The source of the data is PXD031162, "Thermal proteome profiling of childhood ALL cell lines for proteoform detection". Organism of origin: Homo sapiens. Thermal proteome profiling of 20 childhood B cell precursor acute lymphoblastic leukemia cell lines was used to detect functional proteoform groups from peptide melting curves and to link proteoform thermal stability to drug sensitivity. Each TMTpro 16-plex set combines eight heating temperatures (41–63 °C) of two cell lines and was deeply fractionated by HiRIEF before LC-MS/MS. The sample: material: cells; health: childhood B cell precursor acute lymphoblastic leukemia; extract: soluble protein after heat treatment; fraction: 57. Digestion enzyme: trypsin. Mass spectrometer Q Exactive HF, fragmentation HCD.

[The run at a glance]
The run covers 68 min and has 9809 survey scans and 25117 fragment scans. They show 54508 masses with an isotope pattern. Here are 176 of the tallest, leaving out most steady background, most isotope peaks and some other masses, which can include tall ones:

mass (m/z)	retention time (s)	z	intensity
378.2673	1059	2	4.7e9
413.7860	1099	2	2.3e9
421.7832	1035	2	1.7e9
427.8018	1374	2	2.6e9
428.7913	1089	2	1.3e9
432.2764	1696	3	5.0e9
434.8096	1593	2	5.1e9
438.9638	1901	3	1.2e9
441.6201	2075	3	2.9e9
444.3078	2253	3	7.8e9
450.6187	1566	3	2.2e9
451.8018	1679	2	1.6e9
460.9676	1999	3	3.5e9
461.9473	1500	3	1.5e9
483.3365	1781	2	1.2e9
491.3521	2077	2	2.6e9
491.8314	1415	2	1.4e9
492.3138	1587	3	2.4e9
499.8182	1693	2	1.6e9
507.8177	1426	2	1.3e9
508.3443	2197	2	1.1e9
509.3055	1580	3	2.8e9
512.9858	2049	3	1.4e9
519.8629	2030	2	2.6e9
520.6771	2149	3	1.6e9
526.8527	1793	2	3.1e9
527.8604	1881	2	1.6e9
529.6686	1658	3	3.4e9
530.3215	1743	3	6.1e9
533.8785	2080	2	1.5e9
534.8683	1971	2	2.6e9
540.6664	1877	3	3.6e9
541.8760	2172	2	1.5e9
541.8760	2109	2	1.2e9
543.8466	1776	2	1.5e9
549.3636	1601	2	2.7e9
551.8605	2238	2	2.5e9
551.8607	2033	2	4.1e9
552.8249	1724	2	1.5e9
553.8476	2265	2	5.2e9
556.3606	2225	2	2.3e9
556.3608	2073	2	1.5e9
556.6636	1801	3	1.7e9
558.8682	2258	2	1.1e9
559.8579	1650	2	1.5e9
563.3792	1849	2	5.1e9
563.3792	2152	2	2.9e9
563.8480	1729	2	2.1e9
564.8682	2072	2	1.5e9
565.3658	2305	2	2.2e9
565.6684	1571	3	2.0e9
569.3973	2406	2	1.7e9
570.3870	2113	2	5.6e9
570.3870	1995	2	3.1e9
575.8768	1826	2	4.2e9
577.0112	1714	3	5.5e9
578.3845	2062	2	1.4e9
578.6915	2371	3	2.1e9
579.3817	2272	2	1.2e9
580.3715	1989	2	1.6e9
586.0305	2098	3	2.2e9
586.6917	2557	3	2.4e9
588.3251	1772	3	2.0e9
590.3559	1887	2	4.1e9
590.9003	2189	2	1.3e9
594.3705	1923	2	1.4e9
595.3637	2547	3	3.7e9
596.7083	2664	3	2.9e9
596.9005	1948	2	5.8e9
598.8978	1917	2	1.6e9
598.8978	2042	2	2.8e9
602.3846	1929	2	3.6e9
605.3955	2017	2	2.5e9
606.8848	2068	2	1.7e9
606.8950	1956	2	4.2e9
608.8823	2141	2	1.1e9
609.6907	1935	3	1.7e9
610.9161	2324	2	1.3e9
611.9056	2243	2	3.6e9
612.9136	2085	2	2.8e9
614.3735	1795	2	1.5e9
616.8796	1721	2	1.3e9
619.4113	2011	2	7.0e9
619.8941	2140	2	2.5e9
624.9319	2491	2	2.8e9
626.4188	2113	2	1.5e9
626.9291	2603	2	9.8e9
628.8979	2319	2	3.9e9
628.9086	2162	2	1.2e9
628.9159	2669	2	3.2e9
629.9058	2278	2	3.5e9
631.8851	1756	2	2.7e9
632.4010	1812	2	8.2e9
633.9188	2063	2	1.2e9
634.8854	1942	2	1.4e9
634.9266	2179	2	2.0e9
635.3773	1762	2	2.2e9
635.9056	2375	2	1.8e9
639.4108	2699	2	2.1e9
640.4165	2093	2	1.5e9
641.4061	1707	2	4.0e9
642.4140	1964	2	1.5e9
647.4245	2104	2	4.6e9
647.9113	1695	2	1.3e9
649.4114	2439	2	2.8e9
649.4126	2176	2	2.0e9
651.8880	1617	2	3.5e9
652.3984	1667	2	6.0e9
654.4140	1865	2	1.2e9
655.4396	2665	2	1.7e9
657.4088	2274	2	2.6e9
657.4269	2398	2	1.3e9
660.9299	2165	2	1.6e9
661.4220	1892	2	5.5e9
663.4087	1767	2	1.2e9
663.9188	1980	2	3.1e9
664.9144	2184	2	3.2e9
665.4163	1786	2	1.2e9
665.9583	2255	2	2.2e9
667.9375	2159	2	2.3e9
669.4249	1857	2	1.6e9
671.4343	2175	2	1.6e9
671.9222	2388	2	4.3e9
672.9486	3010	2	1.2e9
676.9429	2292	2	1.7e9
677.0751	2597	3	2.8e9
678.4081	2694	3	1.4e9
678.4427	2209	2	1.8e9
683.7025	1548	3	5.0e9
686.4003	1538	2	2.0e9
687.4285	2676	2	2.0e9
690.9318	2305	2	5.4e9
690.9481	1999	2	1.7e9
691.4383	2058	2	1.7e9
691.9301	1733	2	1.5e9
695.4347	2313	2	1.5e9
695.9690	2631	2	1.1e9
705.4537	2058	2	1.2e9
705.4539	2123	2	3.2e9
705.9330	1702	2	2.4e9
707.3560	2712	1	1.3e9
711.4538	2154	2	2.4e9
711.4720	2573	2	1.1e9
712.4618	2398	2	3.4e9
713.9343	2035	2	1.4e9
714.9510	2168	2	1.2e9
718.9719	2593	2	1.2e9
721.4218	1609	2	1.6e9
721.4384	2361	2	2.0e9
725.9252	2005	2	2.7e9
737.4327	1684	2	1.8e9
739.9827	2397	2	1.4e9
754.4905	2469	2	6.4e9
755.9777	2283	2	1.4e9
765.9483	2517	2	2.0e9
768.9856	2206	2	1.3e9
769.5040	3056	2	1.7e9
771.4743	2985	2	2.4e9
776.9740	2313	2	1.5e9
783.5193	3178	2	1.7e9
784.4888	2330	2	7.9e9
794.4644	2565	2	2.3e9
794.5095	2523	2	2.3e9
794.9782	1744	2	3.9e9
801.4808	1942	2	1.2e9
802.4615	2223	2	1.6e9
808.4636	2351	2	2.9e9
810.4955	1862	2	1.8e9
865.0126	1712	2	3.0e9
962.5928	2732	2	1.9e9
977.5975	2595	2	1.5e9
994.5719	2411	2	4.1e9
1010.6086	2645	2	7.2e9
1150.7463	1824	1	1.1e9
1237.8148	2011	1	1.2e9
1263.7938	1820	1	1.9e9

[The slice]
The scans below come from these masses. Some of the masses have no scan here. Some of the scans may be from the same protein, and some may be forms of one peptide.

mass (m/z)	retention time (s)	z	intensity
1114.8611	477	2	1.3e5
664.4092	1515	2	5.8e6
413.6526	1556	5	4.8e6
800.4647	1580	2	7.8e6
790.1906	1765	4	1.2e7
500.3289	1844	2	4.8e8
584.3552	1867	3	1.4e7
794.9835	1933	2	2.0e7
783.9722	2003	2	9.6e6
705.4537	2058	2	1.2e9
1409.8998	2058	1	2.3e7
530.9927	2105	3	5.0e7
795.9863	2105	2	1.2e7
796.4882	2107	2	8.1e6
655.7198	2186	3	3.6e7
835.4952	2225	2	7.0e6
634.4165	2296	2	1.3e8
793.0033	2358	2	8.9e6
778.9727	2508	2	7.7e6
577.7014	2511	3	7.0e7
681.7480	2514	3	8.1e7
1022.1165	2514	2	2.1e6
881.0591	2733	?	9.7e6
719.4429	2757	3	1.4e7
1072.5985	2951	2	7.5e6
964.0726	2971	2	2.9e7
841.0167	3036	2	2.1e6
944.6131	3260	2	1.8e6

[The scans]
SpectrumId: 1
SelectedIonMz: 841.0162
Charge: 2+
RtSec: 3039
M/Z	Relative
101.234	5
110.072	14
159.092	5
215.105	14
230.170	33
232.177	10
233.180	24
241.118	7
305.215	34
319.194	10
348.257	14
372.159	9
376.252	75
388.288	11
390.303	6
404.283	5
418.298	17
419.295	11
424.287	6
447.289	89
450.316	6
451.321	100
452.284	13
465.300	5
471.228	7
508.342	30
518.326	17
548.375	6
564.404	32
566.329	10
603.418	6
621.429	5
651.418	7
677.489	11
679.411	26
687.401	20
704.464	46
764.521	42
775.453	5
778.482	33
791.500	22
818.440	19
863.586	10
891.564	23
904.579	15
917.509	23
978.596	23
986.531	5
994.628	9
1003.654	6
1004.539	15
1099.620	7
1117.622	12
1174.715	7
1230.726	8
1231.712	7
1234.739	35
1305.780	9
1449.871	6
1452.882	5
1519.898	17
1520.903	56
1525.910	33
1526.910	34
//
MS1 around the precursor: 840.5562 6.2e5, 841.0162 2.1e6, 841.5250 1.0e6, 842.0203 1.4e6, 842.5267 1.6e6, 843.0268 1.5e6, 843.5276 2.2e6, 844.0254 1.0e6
Fragment annotation: 241.118 = int PE(+14.02), 305.215 = intact tag, 348.257 = a1+, 372.159 = int PE(+14.02)M, 376.252 = b1+, 419.295 = a2+, 447.289 = b2+, 451.321 = y1+, 471.228 = int PE(+14.02)MV, 564.404 = y2+, 677.489 = y3+, 687.401 = b4+, 764.521 = y4+, 818.440 = b5+, 863.586 = y5+, 917.509 = b6+, 986.531 = b7-H2O+, 994.628 = y6+, 1004.539 = b7+, 1099.620 = b8-H2O+, 1117.622 = b8+, 1234.739 = y8+, 1305.780 = y9+
ID: (+304.21)-AAPE(+14.02)MVSLLK(+304.21), 90%

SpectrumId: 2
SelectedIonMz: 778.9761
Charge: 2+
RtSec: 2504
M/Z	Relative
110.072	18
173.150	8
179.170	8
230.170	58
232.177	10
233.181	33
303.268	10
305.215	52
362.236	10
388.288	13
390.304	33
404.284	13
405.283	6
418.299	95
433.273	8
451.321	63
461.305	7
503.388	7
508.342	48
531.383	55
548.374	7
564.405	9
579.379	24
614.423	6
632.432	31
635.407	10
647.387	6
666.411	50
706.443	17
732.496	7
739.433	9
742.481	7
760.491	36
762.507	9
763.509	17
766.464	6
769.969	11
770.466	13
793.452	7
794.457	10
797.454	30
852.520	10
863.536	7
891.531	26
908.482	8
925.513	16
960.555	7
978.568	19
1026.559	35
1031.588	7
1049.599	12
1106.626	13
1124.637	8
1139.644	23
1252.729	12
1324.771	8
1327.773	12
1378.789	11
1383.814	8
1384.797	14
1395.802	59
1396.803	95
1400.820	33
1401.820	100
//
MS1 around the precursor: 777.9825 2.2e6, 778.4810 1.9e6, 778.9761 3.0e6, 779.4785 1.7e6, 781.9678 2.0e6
Fragment annotation: 305.215 = intact tag, 390.304 = a1+, 418.299 = b1+, 451.321 = y1+, 503.388 = a2+, 508.342 = y2+, 531.383 = b2+, 579.379 = y3+, 614.423 = b3-H2O+, 632.432 = b3+, 666.411 = y4+, 732.496 = a4+, 742.481 = b4-H2O+, 760.491 = b4+, 769.969 = parent-H2O++, 770.466 = parent-H2O++ iso1, 797.454 = y5+, 863.536 = a5+, 891.531 = b5+, 908.482 = y6-NH3+, 925.513 = y6+, 960.555 = b6-H2O+, 978.568 = b6+, 1026.559 = y7+, 1031.588 = b7-H2O+, 1049.599 = b7+, 1106.626 = b8+, 1139.644 = y8+
ID: (+304.21)-LLTQMSAGK(+304.21), 90%

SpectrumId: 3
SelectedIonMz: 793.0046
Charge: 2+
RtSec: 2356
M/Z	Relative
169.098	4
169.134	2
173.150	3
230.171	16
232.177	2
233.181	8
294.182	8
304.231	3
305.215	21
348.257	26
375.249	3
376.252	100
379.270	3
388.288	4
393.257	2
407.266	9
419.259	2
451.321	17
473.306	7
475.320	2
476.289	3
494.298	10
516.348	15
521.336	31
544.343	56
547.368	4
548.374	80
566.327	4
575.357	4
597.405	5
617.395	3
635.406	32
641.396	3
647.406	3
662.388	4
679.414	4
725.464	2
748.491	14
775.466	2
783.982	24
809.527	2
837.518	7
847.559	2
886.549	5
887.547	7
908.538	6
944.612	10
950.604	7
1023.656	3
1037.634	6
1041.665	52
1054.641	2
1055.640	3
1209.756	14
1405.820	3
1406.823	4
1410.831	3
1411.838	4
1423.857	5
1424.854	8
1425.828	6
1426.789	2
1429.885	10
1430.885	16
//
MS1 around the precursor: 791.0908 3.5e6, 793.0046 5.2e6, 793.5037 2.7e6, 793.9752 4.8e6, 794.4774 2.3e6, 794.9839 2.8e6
Fragment annotation: 169.098 = int PA, 294.182 = int PPV, 305.215 = intact tag, 348.257 = a1+, 376.252 = b1+, 407.266 = int PPVL, 451.321 = y1+, 473.306 = b2+, 494.298 = int PPVLS, 516.348 = a3+, 521.336 = y7++, 544.343 = b3+, 548.374 = y2+, 575.357 = int PAPPVL, 617.395 = y3-H2O+, 635.406 = y3+, 641.396 = b4+, 748.491 = y4+, 809.527 = a6+, 837.518 = b6+, 847.559 = y5+, 944.612 = y6+, 950.604 = b7+, 1023.656 = y7-H2O+, 1037.634 = b8+, 1041.665 = y7+, 1209.756 = y9+
ID: (+304.21)-APAPPVLSPK(+304.21), 99%

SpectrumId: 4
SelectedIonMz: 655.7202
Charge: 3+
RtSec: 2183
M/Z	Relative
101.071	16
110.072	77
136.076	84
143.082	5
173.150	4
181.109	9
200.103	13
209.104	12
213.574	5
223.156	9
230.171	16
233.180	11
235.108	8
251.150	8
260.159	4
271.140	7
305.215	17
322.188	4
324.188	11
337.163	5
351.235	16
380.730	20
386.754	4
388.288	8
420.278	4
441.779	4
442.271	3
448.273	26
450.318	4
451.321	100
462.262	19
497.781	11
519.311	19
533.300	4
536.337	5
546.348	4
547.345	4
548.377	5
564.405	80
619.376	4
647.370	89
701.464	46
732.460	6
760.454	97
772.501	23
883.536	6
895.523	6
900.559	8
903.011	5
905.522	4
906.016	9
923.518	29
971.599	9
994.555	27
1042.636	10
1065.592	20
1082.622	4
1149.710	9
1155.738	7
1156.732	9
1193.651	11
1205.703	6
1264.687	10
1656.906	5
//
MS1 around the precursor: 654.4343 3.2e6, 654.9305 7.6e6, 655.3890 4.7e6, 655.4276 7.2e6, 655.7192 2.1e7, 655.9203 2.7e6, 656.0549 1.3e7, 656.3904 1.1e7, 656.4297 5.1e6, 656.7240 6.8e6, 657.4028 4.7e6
Fragment annotation: 101.071 = imm. Q, 110.072 = imm. H, 136.076 = imm. Y, 143.082 = int AA, 181.109 = int AH-CO, 200.103 = int AQ, 209.104 = int AH, 223.156 = int HL-CO, 235.108 = int YA, 251.150 = int HL, 271.140 = int AAQ, 305.215 = intact tag, 322.188 = int AHL, 337.163 = int QAH, 351.235 = y3++, 386.754 = y4++, 420.278 = a1+, 442.271 = y5-NH3++, 448.273 = b1+, 451.321 = y1+, 519.311 = b2+, 564.405 = y2+, 619.376 = a3+, 647.370 = b3+, 701.464 = y3+, 732.460 = a4+, 760.454 = b4+, 772.501 = y4+, 883.536 = y5-NH3+, 895.523 = a5+, 900.559 = y5+, 923.518 = b5+, 971.599 = y6+, 994.555 = b6+, 1042.636 = y7+, 1065.592 = b7+, 1193.651 = b8+, 1205.703 = y8+, 1264.687 = b9+
ID: (+304.21)-E(+14.02)AQLYAAQAHLK(+304.21), 90%

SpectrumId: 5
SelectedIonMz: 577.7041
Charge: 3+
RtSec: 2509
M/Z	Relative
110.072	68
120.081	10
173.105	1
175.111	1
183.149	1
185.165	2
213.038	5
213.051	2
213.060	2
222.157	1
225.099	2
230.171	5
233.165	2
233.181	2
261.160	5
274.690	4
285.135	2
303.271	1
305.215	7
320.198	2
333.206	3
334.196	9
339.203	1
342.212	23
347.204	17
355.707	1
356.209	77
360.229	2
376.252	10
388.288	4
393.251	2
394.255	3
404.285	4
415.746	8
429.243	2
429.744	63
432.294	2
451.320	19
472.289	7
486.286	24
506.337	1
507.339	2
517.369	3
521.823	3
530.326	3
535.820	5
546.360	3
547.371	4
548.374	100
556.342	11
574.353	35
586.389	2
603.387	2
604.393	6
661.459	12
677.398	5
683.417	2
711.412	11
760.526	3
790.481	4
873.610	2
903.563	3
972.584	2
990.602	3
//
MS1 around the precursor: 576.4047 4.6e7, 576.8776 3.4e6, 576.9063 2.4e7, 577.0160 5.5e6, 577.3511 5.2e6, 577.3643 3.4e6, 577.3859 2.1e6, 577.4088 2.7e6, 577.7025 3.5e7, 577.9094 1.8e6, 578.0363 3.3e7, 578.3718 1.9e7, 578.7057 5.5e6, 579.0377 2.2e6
Fragment annotation: 110.072 = imm. H, 120.081 = imm. F, 233.165 = int FL-CO, 261.160 = int FL, 274.690 = y2++, 285.135 = int HF, 305.215 = intact tag, 347.204 = b4-H2O++, 356.209 = b4++, 360.229 = int FLV, 376.252 = b1+, 429.744 = b5++, 451.320 = y1+, 486.286 = b6++, 535.820 = b7++, 546.360 = a3+, 548.374 = y2+, 556.342 = b3-H2O+, 574.353 = b3+, 661.459 = y3+, 683.417 = a4+, 711.412 = b4+, 760.526 = y4+, 873.610 = y5+
ID: (+304.21)-APTHFLVIPK(+304.21), 90%

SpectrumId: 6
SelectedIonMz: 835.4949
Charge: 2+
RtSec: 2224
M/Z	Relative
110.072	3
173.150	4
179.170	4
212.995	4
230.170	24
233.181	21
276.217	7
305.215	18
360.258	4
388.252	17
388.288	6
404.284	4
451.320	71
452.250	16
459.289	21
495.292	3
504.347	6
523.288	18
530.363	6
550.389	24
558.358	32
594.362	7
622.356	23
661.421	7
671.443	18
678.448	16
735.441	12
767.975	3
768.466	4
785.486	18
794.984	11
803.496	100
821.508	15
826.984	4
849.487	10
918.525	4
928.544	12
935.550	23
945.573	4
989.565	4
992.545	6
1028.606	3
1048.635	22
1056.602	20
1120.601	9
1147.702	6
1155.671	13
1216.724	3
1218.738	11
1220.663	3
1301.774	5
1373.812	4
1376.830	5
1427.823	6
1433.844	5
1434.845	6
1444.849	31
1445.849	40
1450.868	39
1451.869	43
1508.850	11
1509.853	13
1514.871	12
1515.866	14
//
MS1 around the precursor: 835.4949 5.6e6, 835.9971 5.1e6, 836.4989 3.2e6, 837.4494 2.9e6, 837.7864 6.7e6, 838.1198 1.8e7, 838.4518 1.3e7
Fragment annotation: 305.215 = intact tag, 451.320 = y1+, 452.250 = b1+, 459.289 = b2-CH4SO+, 495.292 = a2+, 523.288 = b2+, 550.389 = y2+, 558.358 = b3-CH4SO+, 594.362 = a3+, 622.356 = b3+, 661.421 = y3-NH3+, 671.443 = b4-CH4SO+, 678.448 = y3+, 735.441 = b4+, 785.486 = b5-CH4SO+, 803.496 = y4-H2O+, 821.508 = y4+, 826.984 = parent-NH3++, 849.487 = b5+, 918.525 = y5-NH3+, 928.544 = b6-CH4SO+, 935.550 = y5+, 992.545 = b6+, 1048.635 = y6+, 1056.602 = b7-CH4SO+, 1120.601 = b7+, 1147.702 = y7+, 1155.671 = b8-CH4SO+, 1218.738 = y8+
ID: (+304.21)-M(+15.99)AVLNE(+14.02)QVK(+304.21), 90%

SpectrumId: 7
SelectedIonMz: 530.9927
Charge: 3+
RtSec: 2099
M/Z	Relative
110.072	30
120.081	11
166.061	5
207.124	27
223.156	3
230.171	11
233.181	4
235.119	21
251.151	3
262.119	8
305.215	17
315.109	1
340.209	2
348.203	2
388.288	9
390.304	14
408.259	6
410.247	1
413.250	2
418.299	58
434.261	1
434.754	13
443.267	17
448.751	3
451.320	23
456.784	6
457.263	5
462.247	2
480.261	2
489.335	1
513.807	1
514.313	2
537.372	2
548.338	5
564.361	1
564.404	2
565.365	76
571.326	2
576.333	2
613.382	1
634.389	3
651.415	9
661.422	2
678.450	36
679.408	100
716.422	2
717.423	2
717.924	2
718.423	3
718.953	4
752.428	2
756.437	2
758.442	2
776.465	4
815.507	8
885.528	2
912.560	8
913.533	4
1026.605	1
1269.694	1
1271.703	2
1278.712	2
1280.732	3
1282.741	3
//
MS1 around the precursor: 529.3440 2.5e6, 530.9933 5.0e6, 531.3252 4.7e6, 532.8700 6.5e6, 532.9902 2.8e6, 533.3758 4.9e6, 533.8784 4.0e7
Fragment annotation: 110.072 = imm. H, 120.081 = imm. F, 207.124 = int PH-CO, 223.156 = int HL-CO, 235.119 = int PH, 251.151 = int HL, 262.119 = int FN, 305.215 = intact tag, 348.203 = int PHL, 390.304 = a1+, 408.259 = y4++, 418.299 = b1+, 448.751 = b5-NH3++, 451.320 = y1+, 456.784 = y5++, 457.263 = b5++, 462.247 = int NPHL, 513.807 = b6++, 514.313 = b6++ iso1, 537.372 = a2+, 548.338 = y2-NH3+, 565.365 = b2+, 651.415 = a3+, 661.422 = y3-NH3+, 678.450 = y3+, 679.408 = b3+, 776.465 = b4+, 815.507 = y4+, 885.528 = a5+, 912.560 = y5+, 913.533 = b5+, 1026.605 = b6+
ID: (+304.21)-IFNPHLNK(+304.21), 99%

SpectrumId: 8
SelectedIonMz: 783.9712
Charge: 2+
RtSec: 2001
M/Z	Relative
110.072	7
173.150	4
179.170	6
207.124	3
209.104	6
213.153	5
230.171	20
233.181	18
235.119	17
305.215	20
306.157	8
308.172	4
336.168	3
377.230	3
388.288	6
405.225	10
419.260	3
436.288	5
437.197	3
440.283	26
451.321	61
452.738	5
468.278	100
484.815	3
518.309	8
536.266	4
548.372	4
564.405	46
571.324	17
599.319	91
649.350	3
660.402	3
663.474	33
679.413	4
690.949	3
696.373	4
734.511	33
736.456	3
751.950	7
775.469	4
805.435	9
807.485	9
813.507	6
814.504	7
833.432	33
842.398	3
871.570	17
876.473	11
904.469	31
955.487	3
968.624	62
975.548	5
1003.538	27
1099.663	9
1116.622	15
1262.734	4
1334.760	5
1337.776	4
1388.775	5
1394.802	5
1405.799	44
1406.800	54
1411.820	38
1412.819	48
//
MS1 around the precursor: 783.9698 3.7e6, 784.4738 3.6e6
Fragment annotation: 110.072 = imm. H, 207.124 = int PH-CO, 209.104 = int HA, 235.119 = int PH, 305.215 = intact tag, 306.157 = int PHA, 308.172 = int HAV, 405.225 = int PHAV, 436.288 = y5++, 437.197 = int MPHA, 440.283 = a1+, 451.321 = y1+, 452.738 = b5++, 468.278 = b1+, 484.815 = y6++, 518.309 = int PHAVL, 564.405 = y2+, 571.324 = a2+, 599.319 = b2+, 663.474 = y3+, 696.373 = b3+, 734.511 = y4+, 805.435 = a4+, 833.432 = b4+, 871.570 = y5+, 876.473 = a5+, 904.469 = b5+, 968.624 = y6+, 975.548 = a6+, 1003.538 = b6+, 1099.663 = y7+, 1116.622 = b7+
ID: (+304.21)-YMPHAVLK(+304.21), 99%

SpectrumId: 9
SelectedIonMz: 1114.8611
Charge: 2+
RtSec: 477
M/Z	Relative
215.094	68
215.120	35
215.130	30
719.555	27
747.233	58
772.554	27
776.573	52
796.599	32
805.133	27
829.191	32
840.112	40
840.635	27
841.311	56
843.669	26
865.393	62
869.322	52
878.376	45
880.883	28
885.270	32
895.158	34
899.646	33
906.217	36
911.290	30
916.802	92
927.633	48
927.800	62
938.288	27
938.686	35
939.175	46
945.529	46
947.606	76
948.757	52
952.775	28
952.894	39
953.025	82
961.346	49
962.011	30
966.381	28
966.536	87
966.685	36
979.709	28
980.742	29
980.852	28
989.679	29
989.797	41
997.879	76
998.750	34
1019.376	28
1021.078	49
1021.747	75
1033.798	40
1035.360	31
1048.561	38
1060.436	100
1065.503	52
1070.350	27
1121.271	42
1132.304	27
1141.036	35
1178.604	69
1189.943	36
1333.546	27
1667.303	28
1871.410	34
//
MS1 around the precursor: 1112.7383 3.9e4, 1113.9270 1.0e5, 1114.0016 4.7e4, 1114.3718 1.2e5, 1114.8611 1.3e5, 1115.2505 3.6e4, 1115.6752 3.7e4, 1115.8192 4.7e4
Fragment annotation: none made
ID: none found

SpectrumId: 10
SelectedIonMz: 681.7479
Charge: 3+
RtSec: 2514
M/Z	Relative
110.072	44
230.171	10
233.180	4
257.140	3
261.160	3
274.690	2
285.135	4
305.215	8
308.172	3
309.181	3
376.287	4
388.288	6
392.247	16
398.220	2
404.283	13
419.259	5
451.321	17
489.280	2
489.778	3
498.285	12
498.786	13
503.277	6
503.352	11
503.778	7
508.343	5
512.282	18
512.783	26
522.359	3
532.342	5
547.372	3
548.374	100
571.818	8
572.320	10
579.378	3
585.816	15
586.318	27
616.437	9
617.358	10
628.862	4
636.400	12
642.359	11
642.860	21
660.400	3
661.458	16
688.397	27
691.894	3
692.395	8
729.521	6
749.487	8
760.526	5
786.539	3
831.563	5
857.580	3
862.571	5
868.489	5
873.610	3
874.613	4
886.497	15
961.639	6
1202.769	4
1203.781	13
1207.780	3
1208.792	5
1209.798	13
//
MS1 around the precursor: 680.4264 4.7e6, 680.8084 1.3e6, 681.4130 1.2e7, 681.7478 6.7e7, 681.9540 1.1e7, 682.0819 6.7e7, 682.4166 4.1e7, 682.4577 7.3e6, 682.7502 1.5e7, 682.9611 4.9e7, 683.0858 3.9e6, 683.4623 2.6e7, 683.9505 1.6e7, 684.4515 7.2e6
Against scan 5, this peptide measures about 312.13 Da heavier. Shared peaks include that scan's y1+, y2+, y2++, y3+, y4+ and y5+. Shifted by that mass, divided by the ion's charge: that scan's b1+ to 688.397 (b4+ here), b3+ to 886.497 (b6+ here), b4++ to 512.282 (b7++ here), b5++ to 585.816 (b8++ here), b6++ to 642.359 (b9++ here).
Fragment annotation: 110.072 = imm. H, 257.140 = int HF-CO, 261.160 = int FL, 274.690 = y2++, 285.135 = int HF, 305.215 = intact tag, 392.247 = b1+, 398.220 = int HFL, 451.321 = y1+, 503.277 = b7-H2O++, 503.778 = b7-H2O++ iso1, 512.282 = b7++, 548.374 = y2+, 579.378 = y7++, 585.816 = b8++, 617.358 = b3+, 642.359 = b9++, 660.400 = a4+, 661.458 = y3+, 688.397 = b4+, 691.894 = b10++, 760.526 = y4+, 868.489 = b6-H2O+, 873.610 = y5+, 886.497 = b6+
ID: (+304.21)-SPQAPTHFLVIPK(+304.21), 99%

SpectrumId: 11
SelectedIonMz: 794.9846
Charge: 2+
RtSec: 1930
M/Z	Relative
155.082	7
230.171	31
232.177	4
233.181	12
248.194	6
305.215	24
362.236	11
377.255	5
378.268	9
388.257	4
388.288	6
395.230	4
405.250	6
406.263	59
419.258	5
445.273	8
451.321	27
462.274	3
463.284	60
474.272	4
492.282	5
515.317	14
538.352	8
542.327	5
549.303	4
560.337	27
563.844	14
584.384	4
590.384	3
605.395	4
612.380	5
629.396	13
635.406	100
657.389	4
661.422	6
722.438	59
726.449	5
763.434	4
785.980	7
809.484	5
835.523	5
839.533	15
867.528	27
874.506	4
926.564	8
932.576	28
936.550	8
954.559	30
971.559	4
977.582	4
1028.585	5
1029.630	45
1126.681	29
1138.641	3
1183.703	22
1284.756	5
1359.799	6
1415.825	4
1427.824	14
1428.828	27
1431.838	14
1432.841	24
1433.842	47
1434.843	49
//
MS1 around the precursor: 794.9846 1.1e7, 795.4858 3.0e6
Fragment annotation: 155.082 = int GP, 305.215 = intact tag, 378.268 = a1+, 395.230 = int PPIS, 405.250 = int PPPI, 406.263 = b1+, 445.273 = b2-H2O+, 451.321 = y1+, 463.284 = b2+, 492.282 = int PPPIS, 515.317 = y7++, 538.352 = y2+, 542.327 = b3-H2O+, 560.337 = b3+, 563.844 = y8++, 629.396 = a4+, 635.406 = y3+, 657.389 = b4+, 722.438 = y4+, 785.980 = parent-H2O++, 835.523 = y5+, 839.533 = a6+, 867.528 = b6+, 926.564 = a7+, 932.576 = y6+, 936.550 = b7-H2O+, 954.559 = b7+, 1029.630 = y7+, 1126.681 = y8+, 1138.641 = b9+, 1183.703 = y9+
ID: (+304.21)-TGPPPISPSK(+304.21), 99%

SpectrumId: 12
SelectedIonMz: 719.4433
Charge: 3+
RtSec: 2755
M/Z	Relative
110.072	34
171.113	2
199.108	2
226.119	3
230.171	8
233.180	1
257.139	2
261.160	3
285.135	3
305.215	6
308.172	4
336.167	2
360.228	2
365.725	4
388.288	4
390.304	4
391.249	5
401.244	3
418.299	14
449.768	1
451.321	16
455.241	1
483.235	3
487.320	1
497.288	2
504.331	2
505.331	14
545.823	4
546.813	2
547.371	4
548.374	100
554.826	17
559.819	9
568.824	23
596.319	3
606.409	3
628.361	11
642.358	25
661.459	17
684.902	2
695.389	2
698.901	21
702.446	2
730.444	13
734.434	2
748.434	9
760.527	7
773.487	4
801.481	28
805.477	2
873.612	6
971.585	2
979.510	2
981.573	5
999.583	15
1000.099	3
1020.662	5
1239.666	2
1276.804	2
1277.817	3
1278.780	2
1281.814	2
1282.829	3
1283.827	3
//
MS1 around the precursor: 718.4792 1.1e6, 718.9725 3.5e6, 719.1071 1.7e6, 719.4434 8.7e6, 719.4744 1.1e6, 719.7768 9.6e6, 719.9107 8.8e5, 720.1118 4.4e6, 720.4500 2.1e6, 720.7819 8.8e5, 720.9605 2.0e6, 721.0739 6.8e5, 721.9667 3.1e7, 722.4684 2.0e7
Against scan 10, the neutral mass is about 113.09 Da heavier. The peaks in common include that scan's y1+, y2+, y3+, y4+ and y5+. Shifted by that mass, divided by the ion's charge: scan 10's b1+ to 505.331 (b2+ here), b3+ to 730.444 (b4+ here), b4+ to 801.481 (b5+ here), b6+ to 999.583 (b7+ here), b7++ to 568.824 (b8++ here).
Fragment annotation: 110.072 = imm. H, 171.113 = int PT-CO, 199.108 = int PT, 226.119 = int PQ, 257.139 = int HF-CO, 261.160 = int FL, 285.135 = int HF, 305.215 = intact tag, 336.167 = int PTH, 360.228 = int FLV, 390.304 = a1+, 418.299 = b1+, 451.321 = y1+, 483.235 = int PTHF, 487.320 = b2-H2O+, 497.288 = int HFLV, 505.331 = b2+, 548.374 = y2+, 559.819 = b8-H2O++, 568.824 = b8++, 596.319 = int PTHFL, 642.358 = b9++, 661.459 = y3+, 695.389 = int PTHFLV, 698.901 = b10++, 702.446 = a4+, 730.444 = b4+, 748.434 = b11++, 760.527 = y4+, 773.487 = a5+, 801.481 = b5+, 873.612 = y5+, 971.585 = a7+, 981.573 = b7-H2O+, 999.583 = b7+
ID: (+304.21)-ISPQAPTHFLVIPK(+304.21), 99%

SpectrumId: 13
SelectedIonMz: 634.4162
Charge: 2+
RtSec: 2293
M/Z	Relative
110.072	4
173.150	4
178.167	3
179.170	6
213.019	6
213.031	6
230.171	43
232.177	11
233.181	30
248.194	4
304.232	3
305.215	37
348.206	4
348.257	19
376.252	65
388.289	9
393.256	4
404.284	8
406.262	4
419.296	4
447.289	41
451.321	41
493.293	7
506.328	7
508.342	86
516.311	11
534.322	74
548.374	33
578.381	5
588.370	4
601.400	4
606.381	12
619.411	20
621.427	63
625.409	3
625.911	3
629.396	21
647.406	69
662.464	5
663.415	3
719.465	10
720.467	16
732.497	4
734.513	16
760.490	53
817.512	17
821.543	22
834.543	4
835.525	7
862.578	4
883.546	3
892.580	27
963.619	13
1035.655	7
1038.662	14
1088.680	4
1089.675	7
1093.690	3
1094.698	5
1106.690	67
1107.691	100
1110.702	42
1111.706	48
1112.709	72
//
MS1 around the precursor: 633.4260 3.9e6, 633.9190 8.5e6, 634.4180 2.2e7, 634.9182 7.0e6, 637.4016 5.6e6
Fragment annotation: 305.215 = intact tag, 348.257 = a1+, 376.252 = b1+, 419.296 = a2+, 447.289 = b2+, 451.321 = y1+, 506.328 = a3+, 508.342 = y2+, 516.311 = b3-H2O+, 534.322 = b3+, 619.411 = a4+, 621.427 = y3+, 625.409 = parent-H2O++, 625.911 = parent-H2O++ iso1, 629.396 = b4-H2O+, 647.406 = b4+, 732.497 = a5+, 734.513 = y4+, 760.490 = b5+, 817.512 = b6+, 821.543 = y5+, 892.580 = y6+
ID: (+304.21)-AASLLGK(+304.21), 85% / (+304.21)-AASILGK(+304.21), 15%
The sequence fits with Ile and with Leu.

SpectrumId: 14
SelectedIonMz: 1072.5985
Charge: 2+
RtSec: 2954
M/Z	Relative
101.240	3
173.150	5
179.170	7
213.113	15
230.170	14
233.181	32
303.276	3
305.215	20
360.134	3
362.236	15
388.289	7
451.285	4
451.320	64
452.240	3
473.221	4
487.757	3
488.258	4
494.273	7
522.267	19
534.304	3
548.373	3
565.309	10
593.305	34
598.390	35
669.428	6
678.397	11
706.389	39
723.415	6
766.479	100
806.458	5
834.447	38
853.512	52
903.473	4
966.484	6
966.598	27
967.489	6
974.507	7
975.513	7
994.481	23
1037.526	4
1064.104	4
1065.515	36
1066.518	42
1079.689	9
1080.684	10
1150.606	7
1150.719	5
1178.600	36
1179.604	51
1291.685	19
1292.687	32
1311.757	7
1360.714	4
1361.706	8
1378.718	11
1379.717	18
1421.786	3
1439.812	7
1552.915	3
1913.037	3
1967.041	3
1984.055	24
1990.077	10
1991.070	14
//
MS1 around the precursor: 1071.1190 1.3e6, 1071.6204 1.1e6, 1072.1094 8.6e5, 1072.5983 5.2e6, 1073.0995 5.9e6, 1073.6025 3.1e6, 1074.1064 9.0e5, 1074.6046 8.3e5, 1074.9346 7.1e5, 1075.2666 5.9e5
Fragment annotation: 305.215 = intact tag, 360.134 = int QC(+57.02)A, 362.236 = b1+, 451.320 = y1+, 473.221 = int C(+57.02)ALQ, 494.273 = a2+, 522.267 = b2+, 565.309 = a3+, 593.305 = b3+, 598.390 = y2+, 669.428 = y3+, 678.397 = a4+, 706.389 = b4+, 766.479 = y4+, 806.458 = a5+, 834.447 = b5+, 853.512 = y5+, 966.484 = a6+, 966.598 = y6+, 967.489 = a6+ iso1, 994.481 = b6+, 1037.526 = a7+, 1065.515 = b7+, 1066.518 = b7+ iso1, 1079.689 = y7+, 1080.684 = y7+ iso1, 1150.606 = a8+, 1150.719 = y8+, 1178.600 = b8+, 1179.604 = b8+ iso1, 1291.685 = b9+, 1360.714 = b10-H2O+, 1378.718 = b10+, 1379.717 = b10+ iso1, 1421.786 = y10-NH3+
ID: (+304.21)-GC(+57.02)ALQC(+57.02)AILSPAFK(+304.21), 99%

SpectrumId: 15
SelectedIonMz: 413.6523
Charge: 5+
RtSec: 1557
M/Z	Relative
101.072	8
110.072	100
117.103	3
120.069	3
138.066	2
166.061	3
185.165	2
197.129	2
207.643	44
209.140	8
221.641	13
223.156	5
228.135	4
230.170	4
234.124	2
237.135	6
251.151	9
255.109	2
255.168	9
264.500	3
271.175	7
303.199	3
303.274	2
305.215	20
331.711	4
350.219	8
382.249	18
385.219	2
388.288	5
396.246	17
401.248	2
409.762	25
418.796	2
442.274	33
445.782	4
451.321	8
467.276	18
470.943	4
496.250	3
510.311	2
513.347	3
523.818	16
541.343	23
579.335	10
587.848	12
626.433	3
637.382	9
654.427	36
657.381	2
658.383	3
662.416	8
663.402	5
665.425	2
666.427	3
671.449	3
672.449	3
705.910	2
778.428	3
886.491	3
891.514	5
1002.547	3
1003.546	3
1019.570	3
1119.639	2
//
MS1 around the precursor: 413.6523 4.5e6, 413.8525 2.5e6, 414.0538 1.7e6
Fragment annotation: 101.072 = imm. Q, 110.072 = imm. H, 209.140 = int HV-CO, 221.641 = b1++, 223.156 = int LH-CO, 228.135 = int VQ, 237.135 = int HV, 251.151 = int LH, 264.500 = b4+++, 271.175 = b2++, 305.215 = intact tag, 331.711 = y3++, 350.219 = int VLH, 385.219 = int LN(+0.98)R, 396.246 = b4++, 401.248 = y4-NH3++, 409.762 = y4++, 442.274 = b1+, 445.782 = b5++, 451.321 = y1+, 467.276 = y5++, 470.943 = y9+++, 513.347 = a2+, 523.818 = y6++, 541.343 = b2+, 579.335 = y7-NH3++, 587.848 = y7++, 626.433 = a3+, 637.382 = y8++, 654.427 = b3+, 662.416 = y3+, 705.910 = y9++
ID: (+304.21)-HVLHVQLN(+0.98)RPNK(+304.21), 95%

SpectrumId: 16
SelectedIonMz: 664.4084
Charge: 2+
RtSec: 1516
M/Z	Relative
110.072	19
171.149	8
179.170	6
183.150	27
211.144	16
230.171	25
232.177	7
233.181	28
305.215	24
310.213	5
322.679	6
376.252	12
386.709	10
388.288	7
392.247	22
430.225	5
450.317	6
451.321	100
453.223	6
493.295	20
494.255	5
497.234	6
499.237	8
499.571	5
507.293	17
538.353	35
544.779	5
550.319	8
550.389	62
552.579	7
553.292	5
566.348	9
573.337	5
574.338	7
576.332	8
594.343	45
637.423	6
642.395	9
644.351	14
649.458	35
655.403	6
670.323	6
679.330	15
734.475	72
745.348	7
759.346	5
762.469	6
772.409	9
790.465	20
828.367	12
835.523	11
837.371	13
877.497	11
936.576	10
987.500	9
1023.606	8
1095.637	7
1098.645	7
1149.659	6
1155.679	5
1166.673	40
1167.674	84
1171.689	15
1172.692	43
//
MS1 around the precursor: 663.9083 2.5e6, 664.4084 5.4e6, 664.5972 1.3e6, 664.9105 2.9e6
Fragment annotation: 305.215 = intact tag, 392.247 = b1+, 451.321 = y1+, 493.295 = b2+, 538.353 = y2+, 566.348 = a3+, 576.332 = b3-H2O+, 594.343 = b3+, 637.423 = y3+, 655.403 = parent-H2O++, 734.475 = y4+, 762.469 = a5+, 790.465 = b5+, 835.523 = y5+, 877.497 = b6+, 936.576 = y6+
ID: (+304.21)-STTPVSK(+304.21), 99%

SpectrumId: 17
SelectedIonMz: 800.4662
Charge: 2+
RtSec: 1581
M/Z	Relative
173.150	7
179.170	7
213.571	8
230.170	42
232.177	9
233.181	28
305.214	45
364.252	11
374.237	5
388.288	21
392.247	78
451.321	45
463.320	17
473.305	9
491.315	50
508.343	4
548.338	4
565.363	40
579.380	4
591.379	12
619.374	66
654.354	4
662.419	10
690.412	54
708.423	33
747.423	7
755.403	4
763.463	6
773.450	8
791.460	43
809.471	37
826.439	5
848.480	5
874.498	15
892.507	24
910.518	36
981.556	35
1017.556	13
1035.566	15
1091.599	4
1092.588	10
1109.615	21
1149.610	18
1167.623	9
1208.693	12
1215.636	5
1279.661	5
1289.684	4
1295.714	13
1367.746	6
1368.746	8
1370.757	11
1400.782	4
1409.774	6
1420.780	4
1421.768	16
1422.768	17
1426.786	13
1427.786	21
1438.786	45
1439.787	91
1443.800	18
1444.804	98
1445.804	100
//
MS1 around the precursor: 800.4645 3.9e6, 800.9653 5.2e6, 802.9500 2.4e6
Fragment annotation: 305.214 = intact tag, 364.252 = a1+, 392.247 = b1+, 451.321 = y1+, 463.320 = a2+, 473.305 = b2-H2O+, 491.315 = b2+, 548.338 = y2-NH3+, 565.363 = y2+, 591.379 = a3+, 619.374 = b3+, 662.419 = a4+, 690.412 = b4+, 708.423 = y3+, 763.463 = a5+, 773.450 = b5-H2O+, 791.460 = b5+, 809.471 = y4+, 874.498 = b6-H2O+, 892.507 = b6+, 910.518 = y5+, 981.556 = y6+, 1017.556 = b7-H2O+, 1035.566 = b7+, 1091.599 = y7-H2O+, 1092.588 = y7-NH3+, 1109.615 = y7+, 1149.610 = b8+, 1208.693 = y8+
ID: (+304.21)-SVQATTE(+14.02)NK(+304.21), 90%

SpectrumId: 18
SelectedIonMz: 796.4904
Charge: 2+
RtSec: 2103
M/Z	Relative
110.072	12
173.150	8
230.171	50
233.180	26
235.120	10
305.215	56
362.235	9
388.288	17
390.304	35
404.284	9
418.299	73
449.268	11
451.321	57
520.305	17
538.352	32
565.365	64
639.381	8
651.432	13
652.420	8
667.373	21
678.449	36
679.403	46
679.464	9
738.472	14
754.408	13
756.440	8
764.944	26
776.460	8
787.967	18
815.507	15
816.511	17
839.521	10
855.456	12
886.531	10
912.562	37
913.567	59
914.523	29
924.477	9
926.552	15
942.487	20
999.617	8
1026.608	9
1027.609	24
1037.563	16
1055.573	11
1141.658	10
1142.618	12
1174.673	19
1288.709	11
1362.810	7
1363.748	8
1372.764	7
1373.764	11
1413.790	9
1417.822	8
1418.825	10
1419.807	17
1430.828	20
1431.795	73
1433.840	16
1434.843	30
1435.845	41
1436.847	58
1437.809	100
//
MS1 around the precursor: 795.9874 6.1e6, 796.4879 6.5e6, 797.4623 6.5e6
Fragment annotation: 110.072 = imm. H, 305.215 = intact tag, 390.304 = a1+, 418.299 = b1+, 451.321 = y1+, 565.365 = b2+, 678.449 = y3+, 679.403 = b3+, 776.460 = b4+, 815.507 = y4+, 816.511 = y4+ iso1, 912.562 = y5+, 913.567 = y5+ iso1, 1026.608 = b6+, 1027.609 = b6+ iso1
ID: (+304.21)-IFNPHLNK(+304.21) via the M+1 peak, 99%

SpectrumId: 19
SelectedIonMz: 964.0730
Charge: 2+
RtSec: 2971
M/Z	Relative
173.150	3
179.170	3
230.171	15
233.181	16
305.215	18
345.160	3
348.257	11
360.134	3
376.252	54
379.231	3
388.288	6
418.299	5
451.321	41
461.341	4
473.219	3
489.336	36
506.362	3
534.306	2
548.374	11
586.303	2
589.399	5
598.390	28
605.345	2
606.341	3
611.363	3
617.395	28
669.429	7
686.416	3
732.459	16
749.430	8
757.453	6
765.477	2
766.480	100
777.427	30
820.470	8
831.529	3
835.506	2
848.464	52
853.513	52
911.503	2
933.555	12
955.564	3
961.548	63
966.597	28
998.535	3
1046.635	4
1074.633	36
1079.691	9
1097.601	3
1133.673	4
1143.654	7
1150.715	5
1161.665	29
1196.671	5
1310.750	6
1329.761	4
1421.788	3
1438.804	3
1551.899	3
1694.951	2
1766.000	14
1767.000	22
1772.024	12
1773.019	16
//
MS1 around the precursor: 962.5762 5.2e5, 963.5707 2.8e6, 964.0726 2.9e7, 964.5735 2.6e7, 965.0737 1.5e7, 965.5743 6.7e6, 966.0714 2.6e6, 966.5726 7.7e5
Relative to scan 14, the neutral mass is about 217.05 Da lighter. The peaks in common include that scan's y1+, y2+, y3+, y4+, y5+, y6+, y7+ and y8+. Moved by the same mass: scan 14's b3+ to 376.252 (b1+ here), b4+ to 489.336 (b2+ here), b5+ to 617.395 (b3+ here), b6+ to 777.427 (b4+ here), b7+ to 848.464 (b5+ here).
Fragment annotation: 305.215 = intact tag, 345.160 = int C(+57.02)AI, 348.257 = a1+, 360.134 = int QC(+57.02)A, 376.252 = b1+, 451.321 = y1+, 461.341 = a2+, 473.219 = int LQC(+57.02)A, 489.336 = b2+, 589.399 = a3+, 598.390 = y2+, 617.395 = b3+, 669.429 = y3+, 749.430 = a4+, 766.480 = y4+, 777.427 = b4+, 820.470 = a5+, 835.506 = y5-H2O+, 848.464 = b5+, 853.513 = y5+, 933.555 = a6+, 955.564 = parent-NH3++, 961.548 = b6+, 966.597 = y6+, 1046.635 = a7+, 1074.633 = b7+, 1079.691 = y7+, 1133.673 = a8+, 1143.654 = b8-H2O+, 1150.715 = y8+, 1161.665 = b8+, 1310.750 = y9+, 1329.761 = b10+, 1421.788 = y10-NH3+, 1438.804 = y10+, 1551.899 = y11+
ID: (+304.21)-ALQC(+57.02)AILSPAFK(+304.21), 99%

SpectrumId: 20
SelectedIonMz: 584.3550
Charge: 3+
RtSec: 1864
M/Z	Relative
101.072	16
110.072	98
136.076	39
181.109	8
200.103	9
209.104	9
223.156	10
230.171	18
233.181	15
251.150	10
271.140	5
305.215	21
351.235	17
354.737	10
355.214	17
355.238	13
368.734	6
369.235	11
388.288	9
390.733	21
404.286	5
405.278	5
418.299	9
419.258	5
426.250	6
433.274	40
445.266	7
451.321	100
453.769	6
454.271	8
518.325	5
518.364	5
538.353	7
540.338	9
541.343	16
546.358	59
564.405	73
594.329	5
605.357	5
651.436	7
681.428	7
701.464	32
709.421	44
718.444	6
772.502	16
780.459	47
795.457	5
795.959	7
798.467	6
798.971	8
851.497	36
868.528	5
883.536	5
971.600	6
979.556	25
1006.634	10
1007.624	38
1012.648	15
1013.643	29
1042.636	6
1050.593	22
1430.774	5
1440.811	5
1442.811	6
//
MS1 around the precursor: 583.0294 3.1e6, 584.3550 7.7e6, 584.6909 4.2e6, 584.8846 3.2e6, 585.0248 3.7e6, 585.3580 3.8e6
Against scan 4, this peptide measures about 214.10 Da lighter. The peaks in common include scan 4's y1+, y2+, y3+, y3++, y4+, y6+ and y7+. Moved by the same mass: that scan's b3+ to 433.274 (b1+ here), b4+ to 546.358 (b2+ here), b5+ to 709.421 (b3+ here), b6+ to 780.459 (b4+ here), b7+ to 851.497 (b5+ here).
Fragment annotation: 101.072 = imm. Q, 110.072 = imm. H, 136.076 = imm. Y, 181.109 = int AH-CO, 200.103 = int AQ, 209.104 = int AH, 223.156 = int HL-CO, 251.150 = int HL, 271.140 = int AAQ, 305.215 = intact tag, 351.235 = y3++, 405.278 = a1+, 433.274 = b1+, 451.321 = y1+, 518.364 = a2+, 546.358 = b2+, 564.405 = y2+, 594.329 = b8++, 681.428 = a3+, 701.464 = y3+, 709.421 = b3+, 772.502 = y4+, 780.459 = b4+, 851.497 = b5+, 883.536 = y5-NH3+, 971.600 = y6+, 979.556 = b6+, 1042.636 = y7+, 1050.593 = b7+
ID: (+304.21)-QLYAAQAHLK(+304.21), 99%

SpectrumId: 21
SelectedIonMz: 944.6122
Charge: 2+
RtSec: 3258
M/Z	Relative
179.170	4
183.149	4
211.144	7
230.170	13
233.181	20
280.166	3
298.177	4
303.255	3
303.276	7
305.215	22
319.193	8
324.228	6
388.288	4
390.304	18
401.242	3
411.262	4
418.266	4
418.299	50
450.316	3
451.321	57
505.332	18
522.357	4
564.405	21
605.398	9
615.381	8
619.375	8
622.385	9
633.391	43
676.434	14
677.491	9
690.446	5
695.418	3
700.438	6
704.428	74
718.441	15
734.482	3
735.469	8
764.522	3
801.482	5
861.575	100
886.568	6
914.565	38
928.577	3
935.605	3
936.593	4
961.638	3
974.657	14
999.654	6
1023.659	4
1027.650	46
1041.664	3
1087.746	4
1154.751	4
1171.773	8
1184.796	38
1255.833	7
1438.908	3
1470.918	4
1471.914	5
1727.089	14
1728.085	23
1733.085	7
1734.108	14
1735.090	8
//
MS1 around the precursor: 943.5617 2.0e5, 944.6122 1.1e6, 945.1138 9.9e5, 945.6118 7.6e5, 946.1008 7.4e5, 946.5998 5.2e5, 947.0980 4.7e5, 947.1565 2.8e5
Fragment annotation: 183.149 = int PL-CO, 211.144 = int PL, 280.166 = int LPS-H2O, 298.177 = int LPS, 305.215 = intact tag, 324.228 = int PLL, 390.304 = a1+, 411.262 = int LLPS, 418.299 = b1+, 451.321 = y1+, 505.332 = b2+, 564.405 = y2+, 605.398 = a3+, 615.381 = b3-H2O+, 633.391 = b3+, 676.434 = a4+, 677.491 = y3+, 704.428 = b4+, 764.522 = y4+, 801.482 = b5+, 861.575 = y5+, 886.568 = a6+, 914.565 = b6+, 935.605 = parent-H2O++, 974.657 = y6+, 999.654 = a7+, 1027.650 = b7+, 1087.746 = y7+, 1184.796 = y8+, 1255.833 = y9+, 1470.918 = y11+, 1471.914 = y11+ iso1
ID: (+304.21)-LSQAPLLPSLLK(+304.21), 99%

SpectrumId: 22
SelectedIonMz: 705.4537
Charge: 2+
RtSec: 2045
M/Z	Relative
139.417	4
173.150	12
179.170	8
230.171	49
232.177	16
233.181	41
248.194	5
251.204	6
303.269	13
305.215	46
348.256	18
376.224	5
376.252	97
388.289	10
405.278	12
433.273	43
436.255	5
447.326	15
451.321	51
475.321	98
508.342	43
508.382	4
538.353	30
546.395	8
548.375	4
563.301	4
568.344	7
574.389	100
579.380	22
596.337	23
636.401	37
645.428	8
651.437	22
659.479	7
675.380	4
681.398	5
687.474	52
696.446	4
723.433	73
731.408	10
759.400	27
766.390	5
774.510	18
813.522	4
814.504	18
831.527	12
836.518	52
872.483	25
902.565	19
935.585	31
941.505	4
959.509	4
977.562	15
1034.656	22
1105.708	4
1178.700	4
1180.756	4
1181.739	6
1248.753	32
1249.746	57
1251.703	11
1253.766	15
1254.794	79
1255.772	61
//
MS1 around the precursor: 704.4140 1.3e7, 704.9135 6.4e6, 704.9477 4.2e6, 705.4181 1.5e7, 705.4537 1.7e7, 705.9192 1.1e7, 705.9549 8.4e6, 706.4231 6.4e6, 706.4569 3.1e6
Fragment annotation: 305.215 = intact tag, 348.256 = a1+, 376.252 = b1+, 447.326 = a2+, 451.321 = y1+, 475.321 = b2+, 508.342 = y2+, 546.395 = a3+, 574.389 = b3+, 579.380 = y3+, 636.401 = y4+, 659.479 = a4+, 687.474 = b4+, 696.446 = parent-H2O++, 723.433 = y5+, 774.510 = b5+, 813.522 = b6-H2O+, 831.527 = b6+, 836.518 = y6+, 902.565 = b7+, 935.585 = y7+, 1034.656 = y8+
ID: (+304.21)-AVVISGAGK(+304.21), 99%

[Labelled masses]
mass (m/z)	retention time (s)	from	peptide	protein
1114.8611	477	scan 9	unknown	-
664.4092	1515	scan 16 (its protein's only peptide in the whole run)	(+304.21)-STTPVSK(+304.21)	TLE4 (or a close relative) (rests on one peptide)
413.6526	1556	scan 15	(+304.21)-HVLHVQLN(+0.98)RPNK(+304.21)	ECH1
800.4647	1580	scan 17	(+304.21)-SVQATTE(+14.02)NK(+304.21)	ECH1
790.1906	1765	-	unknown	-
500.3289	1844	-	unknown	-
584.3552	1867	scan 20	(+304.21)-QLYAAQAHLK(+304.21)	NASP
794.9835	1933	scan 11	(+304.21)-TGPPPISPSK(+304.21)	VGLL4
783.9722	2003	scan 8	(+304.21)-YMPHAVLK(+304.21)	PRPF8
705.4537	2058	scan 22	(+304.21)-AVVISGAGK(+304.21)	ECH1
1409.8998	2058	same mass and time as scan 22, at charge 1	(+304.21)-AVVISGAGK(+304.21)	ECH1
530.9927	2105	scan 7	(+304.21)-IFNPHLNK(+304.21)	VGLL4
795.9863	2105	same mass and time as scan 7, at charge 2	(+304.21)-IFNPHLNK(+304.21)	VGLL4
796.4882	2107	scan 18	(+304.21)-IFNPHLNK(+304.21) via the M+1 peak	VGLL4
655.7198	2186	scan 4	(+304.21)-E(+14.02)AQLYAAQAHLK(+304.21)	NASP
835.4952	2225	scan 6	(+304.21)-M(+15.99)AVLNE(+14.02)QVK(+304.21)	NASP
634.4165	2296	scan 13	(+304.21)-AASLLGK(+304.21)	NASP (or a close relative)
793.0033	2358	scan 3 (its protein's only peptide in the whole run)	(+304.21)-APAPPVLSPK(+304.21)	EHBP1 (rests on one peptide)
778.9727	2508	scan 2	(+304.21)-LLTQMSAGK(+304.21)	TRAPPC6B
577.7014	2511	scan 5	(+304.21)-APTHFLVIPK(+304.21)	HINT1
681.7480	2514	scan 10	(+304.21)-SPQAPTHFLVIPK(+304.21)	HINT1
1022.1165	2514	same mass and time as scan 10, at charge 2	(+304.21)-SPQAPTHFLVIPK(+304.21)	HINT1
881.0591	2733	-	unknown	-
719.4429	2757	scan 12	(+304.21)-ISPQAPTHFLVIPK(+304.21)	HINT1
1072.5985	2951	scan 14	(+304.21)-GC(+57.02)ALQC(+57.02)AILSPAFK(+304.21)	HSPA4 (or a close relative)
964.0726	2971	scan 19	(+304.21)-ALQC(+57.02)AILSPAFK(+304.21)	HSPA4 (or a close relative)
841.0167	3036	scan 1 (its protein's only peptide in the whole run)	(+304.21)-AAPE(+14.02)MVSLLK(+304.21)	GCDH (rests on one peptide)
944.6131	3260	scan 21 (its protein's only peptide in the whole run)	(+304.21)-LSQAPLLPSLLK(+304.21)	TSC1 (rests on one peptide)

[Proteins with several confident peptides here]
- Scans 4, 6, 13 and 20: 4 peptides of Nuclear autoantigenic sperm protein (NASP, P49321). These scans cover residues 69-75, 536-547 and 618-626 of its 788 residues. 1 of the peptides could also come from a close relative.
- Scans 5, 10 and 12: 3 peptides of Adenosine 5'-monophosphoramidase HINT1 (HINT1, P49773). These scans cover residues 44-57 of its 126 residues.
- Scans 7, 11 and 18: 2 peptides of Transcription cofactor vestigial-like protein 4 (VGLL4, Q14135). These scans cover residues 46-55 and 80-87 of its 290 residues.
- Scans 14 and 19: 2 peptides of Heat shock 70 kDa protein 4 (HSPA4, P34932). These scans cover residues 375-388 of its 840 residues. Each could also come from a close relative.
- Scans 15, 17 and 22: 3 peptides of Delta(3,5)-Delta(2,4)-dienoyl-CoA isomerase, mitochondrial (ECH1, Q13011). These scans cover residues 66-77, 104-112 and 310-318 of its 328 residues.